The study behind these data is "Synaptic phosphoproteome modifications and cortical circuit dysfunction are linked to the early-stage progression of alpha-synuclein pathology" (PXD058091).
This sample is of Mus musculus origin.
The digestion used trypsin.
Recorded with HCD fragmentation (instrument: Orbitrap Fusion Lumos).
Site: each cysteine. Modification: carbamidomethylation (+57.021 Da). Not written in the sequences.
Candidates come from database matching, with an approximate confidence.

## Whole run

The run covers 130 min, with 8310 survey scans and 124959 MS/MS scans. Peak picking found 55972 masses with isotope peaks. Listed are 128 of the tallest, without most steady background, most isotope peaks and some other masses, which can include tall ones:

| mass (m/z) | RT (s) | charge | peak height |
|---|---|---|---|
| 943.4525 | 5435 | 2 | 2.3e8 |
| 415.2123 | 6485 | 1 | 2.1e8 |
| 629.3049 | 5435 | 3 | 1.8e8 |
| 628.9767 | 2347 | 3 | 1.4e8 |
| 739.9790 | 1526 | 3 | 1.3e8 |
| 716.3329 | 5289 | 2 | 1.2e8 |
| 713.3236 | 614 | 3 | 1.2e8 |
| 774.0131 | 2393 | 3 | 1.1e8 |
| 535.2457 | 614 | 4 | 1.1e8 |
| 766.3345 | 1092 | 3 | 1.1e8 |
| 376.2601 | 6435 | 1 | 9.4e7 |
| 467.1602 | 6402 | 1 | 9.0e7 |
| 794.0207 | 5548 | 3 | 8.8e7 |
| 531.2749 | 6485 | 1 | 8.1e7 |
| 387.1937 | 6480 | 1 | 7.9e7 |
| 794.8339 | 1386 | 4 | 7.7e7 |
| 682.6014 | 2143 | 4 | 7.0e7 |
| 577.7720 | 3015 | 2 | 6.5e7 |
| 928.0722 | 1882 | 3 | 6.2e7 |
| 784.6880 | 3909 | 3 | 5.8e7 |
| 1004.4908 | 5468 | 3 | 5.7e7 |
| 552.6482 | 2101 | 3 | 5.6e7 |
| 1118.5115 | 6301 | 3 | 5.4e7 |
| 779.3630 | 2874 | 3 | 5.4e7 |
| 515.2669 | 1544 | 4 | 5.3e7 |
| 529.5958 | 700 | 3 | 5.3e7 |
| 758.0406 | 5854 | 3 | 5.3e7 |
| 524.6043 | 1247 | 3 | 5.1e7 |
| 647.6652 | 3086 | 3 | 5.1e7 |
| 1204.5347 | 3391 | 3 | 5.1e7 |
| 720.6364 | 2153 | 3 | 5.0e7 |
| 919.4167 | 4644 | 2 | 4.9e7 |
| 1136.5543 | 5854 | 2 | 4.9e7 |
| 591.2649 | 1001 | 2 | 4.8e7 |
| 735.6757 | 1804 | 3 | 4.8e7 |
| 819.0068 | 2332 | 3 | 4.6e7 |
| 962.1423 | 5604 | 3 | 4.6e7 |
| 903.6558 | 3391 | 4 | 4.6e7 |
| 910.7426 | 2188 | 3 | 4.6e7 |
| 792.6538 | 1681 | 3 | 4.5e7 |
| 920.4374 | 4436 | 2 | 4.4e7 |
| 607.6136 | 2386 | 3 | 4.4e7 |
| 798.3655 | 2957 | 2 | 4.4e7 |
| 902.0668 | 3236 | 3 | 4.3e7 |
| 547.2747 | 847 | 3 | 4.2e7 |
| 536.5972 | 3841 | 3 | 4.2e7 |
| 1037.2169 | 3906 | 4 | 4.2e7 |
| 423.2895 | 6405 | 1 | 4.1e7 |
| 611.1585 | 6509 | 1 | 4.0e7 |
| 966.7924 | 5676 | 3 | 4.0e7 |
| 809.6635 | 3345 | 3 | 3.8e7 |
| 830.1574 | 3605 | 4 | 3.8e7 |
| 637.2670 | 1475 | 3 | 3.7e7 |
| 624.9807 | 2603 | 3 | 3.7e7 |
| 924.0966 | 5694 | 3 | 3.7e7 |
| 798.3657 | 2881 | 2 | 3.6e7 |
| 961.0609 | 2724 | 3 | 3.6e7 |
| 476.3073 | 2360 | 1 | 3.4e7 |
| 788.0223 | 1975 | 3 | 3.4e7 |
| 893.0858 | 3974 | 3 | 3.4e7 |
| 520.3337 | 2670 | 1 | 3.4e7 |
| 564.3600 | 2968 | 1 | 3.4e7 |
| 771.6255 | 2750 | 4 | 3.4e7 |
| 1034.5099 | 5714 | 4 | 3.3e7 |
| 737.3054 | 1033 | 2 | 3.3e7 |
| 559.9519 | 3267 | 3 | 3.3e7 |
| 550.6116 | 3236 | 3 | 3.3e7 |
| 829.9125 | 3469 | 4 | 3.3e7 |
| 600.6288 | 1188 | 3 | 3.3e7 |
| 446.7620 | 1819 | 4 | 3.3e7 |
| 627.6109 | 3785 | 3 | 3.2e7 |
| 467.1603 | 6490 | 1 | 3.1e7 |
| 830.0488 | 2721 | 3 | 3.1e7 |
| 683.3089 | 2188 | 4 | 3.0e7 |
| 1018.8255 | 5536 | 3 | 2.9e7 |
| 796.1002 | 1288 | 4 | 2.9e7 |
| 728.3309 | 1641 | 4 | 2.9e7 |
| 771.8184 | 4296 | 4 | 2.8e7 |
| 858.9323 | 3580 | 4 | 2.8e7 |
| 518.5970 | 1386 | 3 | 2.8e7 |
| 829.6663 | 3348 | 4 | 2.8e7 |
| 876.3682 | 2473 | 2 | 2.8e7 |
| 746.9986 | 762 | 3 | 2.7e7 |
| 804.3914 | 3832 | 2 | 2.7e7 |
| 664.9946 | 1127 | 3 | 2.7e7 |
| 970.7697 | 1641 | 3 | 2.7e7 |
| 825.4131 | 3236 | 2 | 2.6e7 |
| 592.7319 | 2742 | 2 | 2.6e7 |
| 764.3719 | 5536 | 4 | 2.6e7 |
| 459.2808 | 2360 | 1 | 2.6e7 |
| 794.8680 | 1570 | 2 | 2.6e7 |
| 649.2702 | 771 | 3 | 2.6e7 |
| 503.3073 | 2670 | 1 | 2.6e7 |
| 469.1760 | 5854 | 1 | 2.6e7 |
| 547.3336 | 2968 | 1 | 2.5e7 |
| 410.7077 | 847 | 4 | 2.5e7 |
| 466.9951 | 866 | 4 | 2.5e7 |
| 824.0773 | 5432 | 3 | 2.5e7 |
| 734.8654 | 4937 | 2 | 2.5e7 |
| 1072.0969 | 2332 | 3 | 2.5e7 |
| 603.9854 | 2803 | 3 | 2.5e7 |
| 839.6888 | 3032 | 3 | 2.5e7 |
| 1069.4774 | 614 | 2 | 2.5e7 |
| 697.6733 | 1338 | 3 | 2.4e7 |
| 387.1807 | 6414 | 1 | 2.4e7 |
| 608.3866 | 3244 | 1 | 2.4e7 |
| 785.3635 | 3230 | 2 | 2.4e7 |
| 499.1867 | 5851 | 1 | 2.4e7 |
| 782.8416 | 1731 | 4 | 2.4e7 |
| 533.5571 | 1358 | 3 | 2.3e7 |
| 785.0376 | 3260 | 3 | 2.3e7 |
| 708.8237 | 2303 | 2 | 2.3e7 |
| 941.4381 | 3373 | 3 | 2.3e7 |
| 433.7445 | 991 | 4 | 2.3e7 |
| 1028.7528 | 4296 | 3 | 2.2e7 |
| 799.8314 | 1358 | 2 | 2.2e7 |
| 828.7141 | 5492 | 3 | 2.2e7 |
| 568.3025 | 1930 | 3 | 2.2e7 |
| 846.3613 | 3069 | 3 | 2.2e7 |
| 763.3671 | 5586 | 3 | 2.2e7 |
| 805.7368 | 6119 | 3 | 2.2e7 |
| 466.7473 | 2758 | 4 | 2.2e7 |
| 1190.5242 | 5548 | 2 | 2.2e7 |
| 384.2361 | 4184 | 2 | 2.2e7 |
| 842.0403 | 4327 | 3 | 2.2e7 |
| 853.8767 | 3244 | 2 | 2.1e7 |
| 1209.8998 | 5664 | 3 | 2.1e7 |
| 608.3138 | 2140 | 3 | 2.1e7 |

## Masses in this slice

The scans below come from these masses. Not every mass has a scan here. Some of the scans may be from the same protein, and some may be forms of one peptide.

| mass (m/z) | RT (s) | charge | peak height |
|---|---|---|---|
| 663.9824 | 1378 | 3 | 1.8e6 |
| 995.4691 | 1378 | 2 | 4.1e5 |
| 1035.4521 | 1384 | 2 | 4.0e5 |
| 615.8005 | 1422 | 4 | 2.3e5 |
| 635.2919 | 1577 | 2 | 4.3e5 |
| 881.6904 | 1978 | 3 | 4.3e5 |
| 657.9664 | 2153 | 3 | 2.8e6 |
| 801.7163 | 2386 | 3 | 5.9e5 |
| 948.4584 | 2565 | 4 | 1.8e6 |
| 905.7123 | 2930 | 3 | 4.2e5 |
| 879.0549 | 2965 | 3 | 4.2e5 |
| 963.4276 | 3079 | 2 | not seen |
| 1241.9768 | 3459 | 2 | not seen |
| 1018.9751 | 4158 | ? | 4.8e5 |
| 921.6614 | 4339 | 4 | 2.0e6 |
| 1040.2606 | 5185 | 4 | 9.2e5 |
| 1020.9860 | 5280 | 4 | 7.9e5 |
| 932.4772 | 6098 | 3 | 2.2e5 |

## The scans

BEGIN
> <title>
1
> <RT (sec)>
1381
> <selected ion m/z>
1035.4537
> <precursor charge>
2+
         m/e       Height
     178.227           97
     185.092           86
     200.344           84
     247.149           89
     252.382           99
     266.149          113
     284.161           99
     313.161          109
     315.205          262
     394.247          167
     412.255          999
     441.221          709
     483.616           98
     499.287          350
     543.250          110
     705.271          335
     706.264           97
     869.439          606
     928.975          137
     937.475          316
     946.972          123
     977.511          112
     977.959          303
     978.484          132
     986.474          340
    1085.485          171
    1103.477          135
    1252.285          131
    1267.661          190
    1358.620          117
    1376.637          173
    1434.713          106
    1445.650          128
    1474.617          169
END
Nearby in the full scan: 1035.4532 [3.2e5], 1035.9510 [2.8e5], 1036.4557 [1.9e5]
Putative peptide: RSS[+79.9663]QPS[+79.9663]PTTVPASDSPPAK
Probability: 65%
Other possibilities: RS[+79.9663]SQPS[+79.9663]PTTVPASDSPPAK 25%
Too few site-determining ions to place the modification firmly.
Source protein: MAP7 domain-containing protein 1 (Map7d1, A2AJI0)
Explained peaks under the best match:
412.255: y(4)
441.221: b(4)-H3PO4
869.439: y(9)
499.287: y(5)
986.474: p-H3PO4^2+
705.271: b(6)-H3PO4
315.205: y(3)
1267.661: y(13)
394.247: y(4)-H2O
1103.477: b(10)-H3PO4
1358.620: b(13)-H3PO4
266.149: PPA internal
313.161: b(3)-H3PO4
185.092: SP internal

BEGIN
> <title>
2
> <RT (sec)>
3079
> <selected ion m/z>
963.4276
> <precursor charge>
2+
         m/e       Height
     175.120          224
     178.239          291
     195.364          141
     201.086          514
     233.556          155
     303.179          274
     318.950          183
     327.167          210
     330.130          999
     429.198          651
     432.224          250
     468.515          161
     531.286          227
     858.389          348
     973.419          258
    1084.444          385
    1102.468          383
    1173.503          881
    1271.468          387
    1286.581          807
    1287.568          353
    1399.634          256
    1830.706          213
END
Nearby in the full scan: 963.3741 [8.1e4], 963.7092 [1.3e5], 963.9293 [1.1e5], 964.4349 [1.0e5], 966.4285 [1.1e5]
Putative peptide: AEEVILAEDET[+79.9663]DVEQR
Probability: 99%
Other possibilities: none
Source protein: Voltage-dependent P/Q-type calcium channel subunit alpha-1A (Cacna1a, P97445)
Explained peaks:
330.130: b(3)
1173.503: y(10)-H3PO4
1286.581: y(11)-H3PO4
429.198: b(4)
201.086: b(2)
1271.468: y(10)
1102.468: y(9)-H3PO4
858.389: y(7)-H3PO4
303.179: y(2)
973.419: y(8)-H3PO4
432.224: y(3)
531.286: y(4)
175.120: y(1)

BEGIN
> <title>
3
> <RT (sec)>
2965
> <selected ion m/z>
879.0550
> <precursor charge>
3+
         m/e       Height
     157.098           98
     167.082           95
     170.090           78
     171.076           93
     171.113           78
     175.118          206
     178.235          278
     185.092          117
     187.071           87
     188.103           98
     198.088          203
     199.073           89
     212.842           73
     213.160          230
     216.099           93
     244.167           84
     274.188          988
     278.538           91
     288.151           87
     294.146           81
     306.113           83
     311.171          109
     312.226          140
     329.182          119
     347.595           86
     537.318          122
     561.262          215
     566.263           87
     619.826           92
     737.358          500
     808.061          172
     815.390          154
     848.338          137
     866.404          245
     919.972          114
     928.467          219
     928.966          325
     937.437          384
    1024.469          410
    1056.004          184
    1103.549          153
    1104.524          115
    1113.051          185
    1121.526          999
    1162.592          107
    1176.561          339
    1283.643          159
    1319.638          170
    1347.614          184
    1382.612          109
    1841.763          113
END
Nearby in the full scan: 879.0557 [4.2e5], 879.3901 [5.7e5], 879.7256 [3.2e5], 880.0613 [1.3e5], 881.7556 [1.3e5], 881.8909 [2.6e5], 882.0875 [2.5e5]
Putative peptide: QSLGES[+79.9663]PRTLS[+79.9663]PTPSAEGYQDVR
Probability: 60%
Other possibilities: QSLGES[+79.9663]PRT[+79.9663]LSPTPSAEGYQDVR 35%
Too few site-determining ions to place the modification firmly.
Source protein: Actin-binding LIM protein 1 (Ablim1, Q8K4G5)
Explained peaks under the best match:
1121.526: y(10)
274.188: y(2)
737.358: y(6)
1024.469: y(9)
937.437: y(8)
928.966: y(17)-H3PO4^2+ iso1
866.404: y(7)
928.467: y(17)-H3PO4^2+
561.262: y(10)^2+
175.118: y(1)
198.088: b(2)-H2O
1319.638: y(12)
329.182: b(3)
185.092: PS internal
311.171: b(3)-H2O
157.098: PS-CO internal
188.103: a(2)
167.082: PS-H2O internal
216.099: b(2)
199.073: b(2)-NH3
566.263: b(10)-H2O^2+
187.071: GE internal
171.113: LG internal

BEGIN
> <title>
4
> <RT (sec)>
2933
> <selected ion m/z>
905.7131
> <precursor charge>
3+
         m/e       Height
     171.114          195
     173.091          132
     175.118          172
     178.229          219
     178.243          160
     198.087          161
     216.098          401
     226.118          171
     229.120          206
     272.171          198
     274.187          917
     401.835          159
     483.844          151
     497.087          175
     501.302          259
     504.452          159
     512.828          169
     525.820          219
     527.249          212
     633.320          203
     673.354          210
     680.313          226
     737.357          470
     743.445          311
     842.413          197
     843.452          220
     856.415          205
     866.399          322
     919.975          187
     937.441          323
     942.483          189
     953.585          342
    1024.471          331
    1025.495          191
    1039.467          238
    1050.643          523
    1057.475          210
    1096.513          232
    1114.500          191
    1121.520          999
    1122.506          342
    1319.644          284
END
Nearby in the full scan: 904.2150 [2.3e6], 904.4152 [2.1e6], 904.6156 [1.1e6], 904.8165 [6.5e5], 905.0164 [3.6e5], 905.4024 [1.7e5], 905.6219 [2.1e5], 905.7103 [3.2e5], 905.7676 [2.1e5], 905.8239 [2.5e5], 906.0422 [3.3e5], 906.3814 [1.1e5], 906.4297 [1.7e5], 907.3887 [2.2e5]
Putative peptide: QSLGES[+79.9663]PRTLS[+79.9663]PT[+79.9663]PSAEGYQDVR
Probability: 40%
Other possibilities: QS[+79.9663]LGES[+79.9663]PRTLS[+79.9663]PTPSAEGYQDVR 10%; QSLGES[+79.9663]PRT[+79.9663]LS[+79.9663]PTPSAEGYQDVR 10%; QS[+79.9663]LGESPRTLS[+79.9663]PT[+79.9663]PSAEGYQDVR 5%
Too few site-determining ions to place the modification firmly.
Source protein: Actin-binding LIM protein 1 (Ablim1, Q8K4G5), if the peptide is right
Explained peaks under the best match:
1121.520: y(10)
274.187: y(2)
737.357: y(6)
216.098: b(2)
1024.471: y(9)
937.441: y(8)
866.399: y(7)
175.118: y(1)
198.087: b(2)-H2O

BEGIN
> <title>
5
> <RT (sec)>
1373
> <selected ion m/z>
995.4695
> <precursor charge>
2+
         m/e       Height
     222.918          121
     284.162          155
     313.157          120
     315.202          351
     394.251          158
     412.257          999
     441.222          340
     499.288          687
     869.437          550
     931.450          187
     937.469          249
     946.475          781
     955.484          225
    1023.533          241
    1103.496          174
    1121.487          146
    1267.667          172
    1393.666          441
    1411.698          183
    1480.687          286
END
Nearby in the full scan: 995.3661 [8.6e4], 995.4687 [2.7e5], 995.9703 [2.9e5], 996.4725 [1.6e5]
Putative peptide: RSS[+79.9663]QPSPTTVPASDSPPAK
Probability: 55%
Other possibilities: RS[+79.9663]SQPSPTTVPASDSPPAK 30%; RSSQPS[+79.9663]PTTVPASDSPPAK 5%
Too few site-determining ions to place the modification firmly.
Source protein: MAP7 domain-containing protein 1 (Map7d1, A2AJI0)
Explained peaks under the best match:
412.257: y(4)
946.475: p-H3PO4^2+
499.288: y(5)
869.437: y(9)
1393.666: b(14)-H3PO4
315.202: y(3)
441.222: b(4)-H3PO4
1480.687: b(15)-H3PO4
1023.533: b(10)-H3PO4
1103.496: b(10)-H2O
1267.667: y(13)
1121.487: b(10)

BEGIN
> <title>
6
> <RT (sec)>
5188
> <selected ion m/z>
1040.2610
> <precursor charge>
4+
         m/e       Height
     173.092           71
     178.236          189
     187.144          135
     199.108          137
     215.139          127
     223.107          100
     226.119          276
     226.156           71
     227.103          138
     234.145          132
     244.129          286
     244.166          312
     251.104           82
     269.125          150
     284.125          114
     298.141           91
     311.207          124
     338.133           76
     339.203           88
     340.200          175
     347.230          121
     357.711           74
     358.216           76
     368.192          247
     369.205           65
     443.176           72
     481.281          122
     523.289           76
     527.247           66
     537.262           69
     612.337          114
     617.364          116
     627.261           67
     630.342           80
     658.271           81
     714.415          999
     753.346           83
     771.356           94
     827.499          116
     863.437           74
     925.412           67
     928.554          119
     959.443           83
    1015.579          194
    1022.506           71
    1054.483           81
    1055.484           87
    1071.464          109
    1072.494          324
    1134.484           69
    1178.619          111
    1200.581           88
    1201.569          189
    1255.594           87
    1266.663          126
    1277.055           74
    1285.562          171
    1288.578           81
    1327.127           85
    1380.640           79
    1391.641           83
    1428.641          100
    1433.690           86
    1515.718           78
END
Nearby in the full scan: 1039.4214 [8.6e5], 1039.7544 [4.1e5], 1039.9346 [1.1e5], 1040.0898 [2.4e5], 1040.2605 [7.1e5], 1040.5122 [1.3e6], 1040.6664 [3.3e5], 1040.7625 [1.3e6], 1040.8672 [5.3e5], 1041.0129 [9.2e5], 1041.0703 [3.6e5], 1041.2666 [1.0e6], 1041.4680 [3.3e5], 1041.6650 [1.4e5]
Putative peptide: AATITGTLSRISLNDDEEEKGTNPEGLS[+79.9663]YSTLPGNVISK
Probability: 25%
Other possibilities: AATITGTLSRIS[+79.9663]LNDDEEEKGTNPEGLSYSTLPGNVISK 20%; AATITGTLSRISLNDDEEEKGT[+79.9663]NPEGLSYSTLPGNVISK 15%; AATITGTLS[+79.9663]RISLNDDEEEKGTNPEGLSYSTLPGNVISK 15%
Too few site-determining ions to place the modification firmly.
Source protein: Adhesion G protein-coupled receptor B3 (Adgrb3, Q80ZF8), if the peptide is right
Explained peaks under the best match:
714.415: y(7)
244.129: b(3)
226.119: b(3)-H2O
368.192: PGNV internal
1015.579: y(10)
269.125: PGN internal
234.145: y(2)
215.139: y(4)-NH3^2+
481.281: PGNVI internal
347.230: y(3)
928.554: y(9)
617.364: y(6)
827.499: y(8)
284.125: PEG internal
1428.641: y(26)-NH3^2+
339.203: b(4)-H2O
1200.581: y(22)^2+
357.711: y(7)^2+
1022.506: y(38)^4+

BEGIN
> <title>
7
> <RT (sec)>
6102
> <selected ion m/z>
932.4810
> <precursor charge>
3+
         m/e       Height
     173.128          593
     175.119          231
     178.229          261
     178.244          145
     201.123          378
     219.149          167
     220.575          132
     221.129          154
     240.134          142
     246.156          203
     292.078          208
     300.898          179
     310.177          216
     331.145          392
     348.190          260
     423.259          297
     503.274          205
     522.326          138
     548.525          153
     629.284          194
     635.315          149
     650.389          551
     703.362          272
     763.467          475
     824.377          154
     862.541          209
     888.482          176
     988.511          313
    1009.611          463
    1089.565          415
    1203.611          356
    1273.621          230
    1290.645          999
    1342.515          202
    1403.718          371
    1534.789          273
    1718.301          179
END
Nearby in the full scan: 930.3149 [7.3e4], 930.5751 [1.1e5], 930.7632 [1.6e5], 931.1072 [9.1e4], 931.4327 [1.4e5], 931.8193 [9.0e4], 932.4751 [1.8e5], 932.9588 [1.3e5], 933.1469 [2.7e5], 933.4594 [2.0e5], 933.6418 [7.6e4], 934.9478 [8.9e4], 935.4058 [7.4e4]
Putative peptide: SIFT[+79.9663]PVSSKELDESSVFVLGAVLYK
Probability: 35%
Other possibilities: SIFTPVS[+79.9663]SKELDESSVFVLGAVLYK 20%; SIFTPVSS[+79.9663]KELDESSVFVLGAVLYK 15%; SIFTPVSSKELDES[+79.9663]SVFVLGAVLYK 10%
Too few site-determining ions to place the modification firmly.
Source protein: Adhesion G protein-coupled receptor B3 (Adgrb3, Q80ZF8)
Explained peaks under the best match:
173.128: a(2)
650.389: y(6)
763.467: y(7)
1009.611: y(9)
201.123: b(2)
423.259: y(3)
348.190: b(3)
310.177: y(2)
862.541: y(8)
635.315: b(11)^2+
522.326: y(4)
Likely interfering peptide: AVCMLSNTTAIAEAWAR/2 at m/z 932.96, with y(1) 175.119, y(2) 246.156, b(3) 331.145, y(4) 503.274, y(10) 1089.565, y(11) 1203.611, y(12) 1290.645

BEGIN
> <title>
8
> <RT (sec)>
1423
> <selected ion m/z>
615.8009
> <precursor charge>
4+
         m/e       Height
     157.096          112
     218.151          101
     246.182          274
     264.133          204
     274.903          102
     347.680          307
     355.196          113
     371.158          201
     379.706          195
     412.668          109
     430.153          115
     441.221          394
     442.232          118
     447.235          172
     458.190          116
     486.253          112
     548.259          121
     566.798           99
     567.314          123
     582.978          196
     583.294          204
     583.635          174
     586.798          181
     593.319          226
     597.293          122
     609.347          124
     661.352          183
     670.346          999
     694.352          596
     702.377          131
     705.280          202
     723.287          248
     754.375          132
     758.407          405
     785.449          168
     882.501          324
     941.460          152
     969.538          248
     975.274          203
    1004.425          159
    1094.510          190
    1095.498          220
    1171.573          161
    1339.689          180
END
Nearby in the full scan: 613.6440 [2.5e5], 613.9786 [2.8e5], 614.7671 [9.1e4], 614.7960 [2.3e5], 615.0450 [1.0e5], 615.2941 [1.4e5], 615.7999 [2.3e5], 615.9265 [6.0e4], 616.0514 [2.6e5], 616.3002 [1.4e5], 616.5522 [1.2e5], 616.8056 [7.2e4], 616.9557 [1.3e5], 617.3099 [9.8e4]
Putative peptide: RSS[+79.9663]QPSPTTVPASDSPPAKQDVK
Probability: 55%
Other possibilities: RS[+79.9663]SQPSPTTVPASDSPPAKQDVK 35%
Too few site-determining ions to place the modification firmly.
Source protein: MAP7 domain-containing protein 1 (Map7d1, A2AJI0)
Explained peaks under the best match:
670.346: y(13)^2+
441.221: b(4)-H3PO4
882.501: y(8)
246.182: y(2)
723.287: b(6)
969.538: y(9)
705.280: b(6)-H2O
371.158: PASD internal
661.352: y(13)-H2O^2+
1339.689: y(13)
447.235: y(13)^3+
785.449: y(7)
1004.425: b(9)-H2O
567.314: PTTVPA internal
458.190: PASDS internal
355.196: VPAS internal

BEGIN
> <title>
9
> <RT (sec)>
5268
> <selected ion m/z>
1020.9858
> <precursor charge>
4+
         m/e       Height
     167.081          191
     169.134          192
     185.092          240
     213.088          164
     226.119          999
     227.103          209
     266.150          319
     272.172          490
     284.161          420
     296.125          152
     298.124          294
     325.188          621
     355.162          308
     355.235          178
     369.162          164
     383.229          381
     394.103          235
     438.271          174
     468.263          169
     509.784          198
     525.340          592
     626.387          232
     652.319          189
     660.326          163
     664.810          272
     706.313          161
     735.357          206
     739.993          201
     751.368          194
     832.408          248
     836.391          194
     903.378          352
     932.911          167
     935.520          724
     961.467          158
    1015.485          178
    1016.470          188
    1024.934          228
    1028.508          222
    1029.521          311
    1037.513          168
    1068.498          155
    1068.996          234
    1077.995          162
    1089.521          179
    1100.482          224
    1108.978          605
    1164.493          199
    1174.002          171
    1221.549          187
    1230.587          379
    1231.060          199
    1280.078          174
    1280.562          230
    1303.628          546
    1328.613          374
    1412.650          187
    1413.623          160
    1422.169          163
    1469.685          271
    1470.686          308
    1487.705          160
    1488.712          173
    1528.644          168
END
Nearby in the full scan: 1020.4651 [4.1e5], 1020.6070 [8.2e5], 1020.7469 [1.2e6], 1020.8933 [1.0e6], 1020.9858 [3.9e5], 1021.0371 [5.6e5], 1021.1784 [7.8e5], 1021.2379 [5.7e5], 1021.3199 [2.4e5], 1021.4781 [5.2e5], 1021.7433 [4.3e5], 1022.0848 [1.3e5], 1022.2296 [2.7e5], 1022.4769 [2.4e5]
Putative peptide: IPQEPRPSPEGDPS[+79.9663]PPPPPTPMSALVPDT[+79.9663]PPDTPPALK isolated at M+1
Probability: 30%
Other possibilities: IPQEPRPSPEGDPSPPPPPT[+79.9663]PMSALVPDT[+79.9663]PPDTPPALK isolated at M+1 15%; IPQEPRPSPEGDPSPPPPPTPMS[+79.9663]ALVPDT[+79.9663]PPDTPPALK isolated at M+1 10%
Too few site-determining ions to place the modification firmly.
Source protein: MAP7 domain-containing protein 1 (Map7d1, A2AJI0), if the peptide is right
Explained peaks under the best match:
935.520: y(9)
525.340: y(5)
1303.628: b(12)
1328.613: y(12)
266.150: PPA internal
355.162: PQE internal
664.810: y(12)^2+
832.408: b(16)-H3PO4^2+
394.103: PDT[+79.9663] internal
1068.996: b(20)-H2O^2+ iso1
626.387: y(6)
1028.508: b(20)-H3PO4^2+
735.357: b(14)-H3PO4^2+
509.784: y(10)-H3PO4^2+
652.319: b(12)^2+
1016.470: p-NH3^4+
468.263: y(9)^2+
1068.498: b(20)-H2O^2+

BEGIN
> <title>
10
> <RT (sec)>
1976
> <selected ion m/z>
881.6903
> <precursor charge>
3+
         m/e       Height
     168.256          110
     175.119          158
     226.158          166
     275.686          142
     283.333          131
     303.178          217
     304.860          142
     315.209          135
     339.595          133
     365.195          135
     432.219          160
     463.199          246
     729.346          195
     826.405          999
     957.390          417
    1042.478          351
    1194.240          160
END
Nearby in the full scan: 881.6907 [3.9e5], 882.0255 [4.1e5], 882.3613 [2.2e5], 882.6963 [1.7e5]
Putative peptide: INHTDSSSDLSDCASEPLS[+79.9663]DEQR
Probability: 90%
Other possibilities: none
Source protein: Microtubule cross-linking factor 1 (Mtcl1, Q3UHU5)
Explained peaks:
826.405: y(7)-H3PO4
957.390: b(9)
1042.478: y(9)-H3PO4
303.178: y(2)
729.346: y(6)-H3PO4
432.219: y(3)
175.119: y(1)
365.195: b(3)

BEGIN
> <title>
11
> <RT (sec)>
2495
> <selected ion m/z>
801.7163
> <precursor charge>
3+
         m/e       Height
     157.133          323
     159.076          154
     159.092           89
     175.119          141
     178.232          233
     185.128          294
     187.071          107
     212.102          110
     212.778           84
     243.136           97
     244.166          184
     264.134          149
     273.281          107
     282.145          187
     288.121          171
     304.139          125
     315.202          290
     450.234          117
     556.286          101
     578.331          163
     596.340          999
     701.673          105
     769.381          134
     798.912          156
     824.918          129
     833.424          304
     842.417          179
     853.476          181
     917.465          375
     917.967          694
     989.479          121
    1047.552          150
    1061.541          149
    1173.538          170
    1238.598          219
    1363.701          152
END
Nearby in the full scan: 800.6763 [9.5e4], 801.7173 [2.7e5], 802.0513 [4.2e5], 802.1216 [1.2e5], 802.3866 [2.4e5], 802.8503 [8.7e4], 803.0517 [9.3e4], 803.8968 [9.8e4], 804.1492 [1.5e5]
Putative peptide: LATGEPAS[+79.9663]PHDSLGHSGLPPSPAK
Probability: 90%
Other possibilities: none
Source protein: Voltage-dependent P/Q-type calcium channel subunit alpha-1A (Cacna1a, P97445)
Explained peaks:
596.340: y(6)
917.967: y(19)-H3PO4^2+ iso1
917.465: y(19)-H3PO4^2+
157.133: a(2)
833.424: y(17)-H3PO4^2+
185.128: b(2)
315.202: y(3)
282.145: PPS internal
853.476: y(9)
578.331: y(6)-H2O
798.912: y(16)^2+
159.076: TG internal
1047.552: y(11)
264.134: PPS-H2O internal
450.234: PPSPA internal
187.071: GE internal

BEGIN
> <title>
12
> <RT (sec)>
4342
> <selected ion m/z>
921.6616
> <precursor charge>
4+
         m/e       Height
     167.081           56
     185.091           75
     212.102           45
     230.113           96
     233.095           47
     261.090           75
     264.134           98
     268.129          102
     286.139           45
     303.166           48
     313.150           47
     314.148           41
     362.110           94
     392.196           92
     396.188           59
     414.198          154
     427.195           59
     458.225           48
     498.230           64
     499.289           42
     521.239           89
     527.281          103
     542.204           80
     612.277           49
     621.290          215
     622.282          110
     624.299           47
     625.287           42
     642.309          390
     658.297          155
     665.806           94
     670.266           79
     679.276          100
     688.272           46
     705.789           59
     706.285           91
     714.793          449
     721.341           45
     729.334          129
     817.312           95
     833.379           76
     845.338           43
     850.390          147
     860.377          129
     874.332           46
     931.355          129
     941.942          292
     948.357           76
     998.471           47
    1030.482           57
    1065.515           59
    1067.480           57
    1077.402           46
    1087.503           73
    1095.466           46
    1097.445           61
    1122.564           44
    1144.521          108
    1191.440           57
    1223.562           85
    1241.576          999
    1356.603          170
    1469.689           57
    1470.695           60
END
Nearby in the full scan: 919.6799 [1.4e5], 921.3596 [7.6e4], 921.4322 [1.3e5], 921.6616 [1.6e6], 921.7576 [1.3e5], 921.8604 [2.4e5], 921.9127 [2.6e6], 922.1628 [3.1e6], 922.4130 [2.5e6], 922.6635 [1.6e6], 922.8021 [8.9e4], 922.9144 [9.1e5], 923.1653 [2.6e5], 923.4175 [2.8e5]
Putative peptide: MEPPS[+79.9663]PTQEGGPSQNALPSTQLDPGGGLMAHEGGMK
Probability: 80%
Other possibilities: MEPPSPT[+79.9663]QEGGPSQNALPSTQLDPGGGLMAHEGGMK 10%
Too few site-determining ions to place the modification firmly.
Source protein: Voltage-dependent P/Q-type calcium channel subunit alpha-1A (Cacna1a, P97445)
Explained peaks under the best match:
1241.576: y(13)
642.309: PSTQLD internal
941.942: y(19)^2+
621.290: y(13)^2+
1356.603: y(14)
658.297: y(6)
414.198: PSTQ internal
860.377: y(8)
729.334: y(7)
1144.521: y(12)
527.281: PSTQL internal
268.129: PST-H2O internal
230.113: TQ internal
362.110: PPS[+79.9663] internal
392.196: y(4)
521.239: y(5)
1223.562: y(13)-H2O
948.357: b(8)
185.091: PS internal
261.090: b(2)
1087.503: y(11)
498.230: PSQNA internal
1470.695: y(15) iso1
427.195: PSQN internal
1191.440: b(11)
1469.689: y(15)
1030.482: y(10)
167.081: PS-H2O internal
458.225: TQLD internal
233.095: a(2)
313.150: PSQ internal
688.272: PPS[+79.9663]PTQ internal
1077.402: b(9)
286.139: PST internal
212.102: GGP internal
314.148: QNA internal

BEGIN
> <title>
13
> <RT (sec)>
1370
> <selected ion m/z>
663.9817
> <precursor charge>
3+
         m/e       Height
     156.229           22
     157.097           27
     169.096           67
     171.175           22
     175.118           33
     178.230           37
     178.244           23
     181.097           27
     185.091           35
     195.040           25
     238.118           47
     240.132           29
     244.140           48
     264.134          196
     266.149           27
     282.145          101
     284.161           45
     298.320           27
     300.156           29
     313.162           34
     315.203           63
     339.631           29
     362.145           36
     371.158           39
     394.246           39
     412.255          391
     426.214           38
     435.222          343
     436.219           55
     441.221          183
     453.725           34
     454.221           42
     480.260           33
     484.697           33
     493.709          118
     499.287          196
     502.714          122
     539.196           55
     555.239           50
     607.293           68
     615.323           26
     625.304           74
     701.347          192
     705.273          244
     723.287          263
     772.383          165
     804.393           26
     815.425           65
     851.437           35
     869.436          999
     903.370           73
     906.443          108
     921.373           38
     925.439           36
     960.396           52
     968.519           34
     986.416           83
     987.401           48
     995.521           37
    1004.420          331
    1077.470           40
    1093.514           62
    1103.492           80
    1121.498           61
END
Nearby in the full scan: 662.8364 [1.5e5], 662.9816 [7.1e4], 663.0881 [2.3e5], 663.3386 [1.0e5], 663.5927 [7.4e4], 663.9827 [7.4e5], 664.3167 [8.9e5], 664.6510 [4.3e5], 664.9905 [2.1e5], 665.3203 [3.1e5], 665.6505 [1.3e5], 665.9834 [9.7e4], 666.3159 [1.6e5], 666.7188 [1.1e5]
Putative peptide: RSS[+79.9663]QPSPTTVPASDSPPAK
Probability: 85%
Other possibilities: RS[+79.9663]SQPSPTTVPASDSPPAK 15%
Too few site-determining ions to place the modification firmly.
Source protein: MAP7 domain-containing protein 1 (Map7d1, A2AJI0)
Explained peaks under the best match:
869.436: y(9)
412.255: y(4)
435.222: y(9)^2+
1004.420: b(9)-H2O
723.287: b(6)
705.273: b(6)-H2O
264.134: PSP-H2O internal
499.287: y(5)
701.347: y(7)
441.221: b(4)-H3PO4
772.383: y(8)
502.714: b(9)-H2O^2+
282.145: PSP internal
1103.492: b(10)-H2O
625.304: b(6)-H3PO4
903.370: b(8)-H2O
169.096: PA internal
315.203: y(3)
1121.498: b(10)
539.196: b(4)
555.239: PASDSP internal
244.140: b(2)
394.246: y(4)-H2O
371.158: PASD internal
426.214: y(9)-H2O^2+
362.145: b(6)^2+
185.091: PS internal
313.162: b(3)-H3PO4
300.156: PTT internal
157.097: PS-CO internal
266.149: PPA internal

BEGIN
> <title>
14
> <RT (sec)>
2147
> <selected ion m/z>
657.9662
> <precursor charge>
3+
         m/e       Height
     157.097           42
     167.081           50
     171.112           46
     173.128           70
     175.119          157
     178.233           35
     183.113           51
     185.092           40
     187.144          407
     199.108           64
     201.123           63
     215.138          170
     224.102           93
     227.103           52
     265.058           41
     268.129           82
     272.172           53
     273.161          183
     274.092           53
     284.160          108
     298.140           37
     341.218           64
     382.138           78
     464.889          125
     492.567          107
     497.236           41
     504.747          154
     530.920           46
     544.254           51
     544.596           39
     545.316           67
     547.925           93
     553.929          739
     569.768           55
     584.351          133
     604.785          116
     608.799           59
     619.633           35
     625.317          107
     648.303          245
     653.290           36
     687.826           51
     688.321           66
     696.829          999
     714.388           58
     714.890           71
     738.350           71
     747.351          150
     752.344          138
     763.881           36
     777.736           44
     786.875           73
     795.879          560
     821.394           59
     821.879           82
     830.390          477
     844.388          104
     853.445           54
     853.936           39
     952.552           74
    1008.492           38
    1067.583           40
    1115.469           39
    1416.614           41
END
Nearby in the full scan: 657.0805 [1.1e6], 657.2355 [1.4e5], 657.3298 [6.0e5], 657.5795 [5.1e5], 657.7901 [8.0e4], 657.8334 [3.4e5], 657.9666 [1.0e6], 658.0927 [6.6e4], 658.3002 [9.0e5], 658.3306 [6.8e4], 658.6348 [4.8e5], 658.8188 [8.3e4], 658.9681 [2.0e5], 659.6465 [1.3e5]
Putative peptide: TLS[+79.9663]PTPSAEGYQDVRDR
Probability: 99%
Other possibilities: none
Source protein: Actin-binding LIM protein 1 (Ablim1, Q8K4G5)
Explained peaks:
696.829: y(12)^2+
795.879: y(14)^2+
830.390: y(15)-H3PO4^2+
187.144: a(2)
648.303: y(11)^2+
273.161: y(4)^2+
215.138: b(2)
175.119: y(1)
504.747: y(8)^2+
747.351: y(13)^2+
604.785: y(10)^2+
284.160: b(3)-H3PO4
382.138: b(3)
786.875: y(14)-H2O^2+
738.350: y(13)-H2O^2+
545.316: y(4)
688.321: y(12)-NH3^2+
199.108: PT internal
687.826: y(12)-H2O^2+
167.081: PS-H2O internal
530.920: y(14)^3+
171.112: PT-CO internal
157.097: PS-CO internal
265.058: S[+79.9663]P internal
185.092: PS internal
1008.492: y(8)

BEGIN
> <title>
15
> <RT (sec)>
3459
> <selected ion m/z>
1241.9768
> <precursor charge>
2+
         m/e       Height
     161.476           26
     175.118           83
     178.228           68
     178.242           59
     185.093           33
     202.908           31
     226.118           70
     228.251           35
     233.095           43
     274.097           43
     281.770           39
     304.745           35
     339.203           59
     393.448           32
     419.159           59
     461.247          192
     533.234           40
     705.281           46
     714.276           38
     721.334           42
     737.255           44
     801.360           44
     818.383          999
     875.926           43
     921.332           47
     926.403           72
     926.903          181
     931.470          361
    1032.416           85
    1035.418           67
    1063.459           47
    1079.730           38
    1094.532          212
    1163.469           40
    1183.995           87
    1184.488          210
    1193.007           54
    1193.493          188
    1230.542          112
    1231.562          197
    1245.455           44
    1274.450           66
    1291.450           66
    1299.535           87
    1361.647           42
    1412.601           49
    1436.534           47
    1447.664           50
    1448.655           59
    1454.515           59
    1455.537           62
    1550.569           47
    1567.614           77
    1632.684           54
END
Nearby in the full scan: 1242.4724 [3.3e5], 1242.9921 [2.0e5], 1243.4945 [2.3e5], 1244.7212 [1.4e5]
Putative peptide: EMGTDGYS[+79.9663]DSEHYLPMEGQTR
Probability: 85%
Other possibilities: none
Source protein: Voltage-dependent P/Q-type calcium channel subunit alpha-1A (Cacna1a, P97445)
Explained peaks:
818.383: y(7)
931.470: y(8)
1094.532: y(9)
461.247: y(4)
175.118: y(1)
1567.614: b(14)-H3PO4
926.403: y(16)-H3PO4^2+
1291.450: b(12)-H3PO4
1448.655: y(12) iso1
419.159: b(4)
1454.515: b(13)-H3PO4
1447.664: y(12)
801.360: y(7)-NH3
233.095: a(2)
721.334: y(6)

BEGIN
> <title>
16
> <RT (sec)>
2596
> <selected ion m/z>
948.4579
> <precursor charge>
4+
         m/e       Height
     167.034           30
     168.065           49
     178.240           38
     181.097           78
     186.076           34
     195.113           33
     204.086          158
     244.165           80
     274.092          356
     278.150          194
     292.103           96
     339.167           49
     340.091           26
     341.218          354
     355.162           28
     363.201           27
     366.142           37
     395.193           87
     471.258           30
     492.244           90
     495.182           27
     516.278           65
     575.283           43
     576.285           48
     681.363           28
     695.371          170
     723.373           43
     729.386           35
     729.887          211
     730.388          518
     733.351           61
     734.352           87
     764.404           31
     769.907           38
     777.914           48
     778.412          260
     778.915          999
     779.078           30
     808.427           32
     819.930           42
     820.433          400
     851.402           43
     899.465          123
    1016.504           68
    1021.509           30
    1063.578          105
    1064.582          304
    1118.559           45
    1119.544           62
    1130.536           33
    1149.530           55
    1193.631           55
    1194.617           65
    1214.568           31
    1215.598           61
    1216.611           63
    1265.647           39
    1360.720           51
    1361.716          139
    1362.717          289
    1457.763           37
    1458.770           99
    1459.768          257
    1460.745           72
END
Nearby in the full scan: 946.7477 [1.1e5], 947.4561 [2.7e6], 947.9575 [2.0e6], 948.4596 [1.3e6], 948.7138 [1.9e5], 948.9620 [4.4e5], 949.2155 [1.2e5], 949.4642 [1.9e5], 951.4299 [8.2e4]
Putative peptide: unidentified

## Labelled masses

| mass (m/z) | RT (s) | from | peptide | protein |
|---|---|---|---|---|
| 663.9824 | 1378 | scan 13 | RSS[+79.9663]QPSPTTVPASDSPPAK (site uncertain) | Map7d1 |
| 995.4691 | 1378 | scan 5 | RSS[+79.9663]QPSPTTVPASDSPPAK (site uncertain) | Map7d1 |
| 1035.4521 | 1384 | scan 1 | RSS[+79.9663]QPS[+79.9663]PTTVPASDSPPAK (site uncertain) | Map7d1 |
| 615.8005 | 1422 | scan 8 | RSS[+79.9663]QPSPTTVPASDSPPAKQDVK (site uncertain) | Map7d1 |
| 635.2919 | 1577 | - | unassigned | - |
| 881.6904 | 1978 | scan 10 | INHTDSSSDLSDCASEPLS[+79.9663]DEQR | Mtcl1 |
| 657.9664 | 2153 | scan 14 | TLS[+79.9663]PTPSAEGYQDVRDR | Ablim1 |
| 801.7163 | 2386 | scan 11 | LATGEPAS[+79.9663]PHDSLGHSGLPPSPAK | Cacna1a |
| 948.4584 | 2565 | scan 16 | unassigned | - |
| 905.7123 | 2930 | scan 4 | QSLGES[+79.9663]PRTLS[+79.9663]PT[+79.9663]PSAEGYQDVR (only a guess) | Ablim1, if the peptide is right |
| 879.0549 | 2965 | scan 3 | QSLGES[+79.9663]PRTLS[+79.9663]PTPSAEGYQDVR (site uncertain) | Ablim1 |
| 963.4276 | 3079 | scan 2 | AEEVILAEDET[+79.9663]DVEQR | Cacna1a |
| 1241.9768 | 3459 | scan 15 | EMGTDGYS[+79.9663]DSEHYLPMEGQTR | Cacna1a |
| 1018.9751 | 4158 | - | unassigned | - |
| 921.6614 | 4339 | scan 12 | MEPPS[+79.9663]PTQEGGPSQNALPSTQLDPGGGLMAHEGGMK (site uncertain) | Cacna1a |
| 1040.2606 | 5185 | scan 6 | AATITGTLSRISLNDDEEEKGTNPEGLS[+79.9663]YSTLPGNVISK (only a guess) | Adgrb3, if the peptide is right |
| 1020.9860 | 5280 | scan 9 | IPQEPRPSPEGDPS[+79.9663]PPPPPTPMSALVPDT[+79.9663]PPDTPPALK isolated at M+1 (only a guess) | Map7d1, if the peptide is right |
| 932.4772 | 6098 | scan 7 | SIFT[+79.9663]PVSSKELDESSVFVLGAVLYK (site uncertain) | Adgrb3 |

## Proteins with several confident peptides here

- Scans 1, 5, 8 and 13: 2 peptides of MAP7 domain-containing protein 1 (Map7d1, A2AJI0). These scans cover residues 113-135 of its 846 residues. Scan 9 may belong here too.
- Scans 2, 11, 12 and 15: 4 peptides of Voltage-dependent P/Q-type calcium channel subunit alpha-1A (Cacna1a, P97445). These scans cover residues 401-416, 1031-1054, 1942-1977 and 2021-2041 of its 2368 residues.
- Scans 3 and 14: 2 peptides of Actin-binding LIM protein 1 (Ablim1, Q8K4G5). These scans cover residues 465-489 of its 861 residues. Scan 4 may belong here too.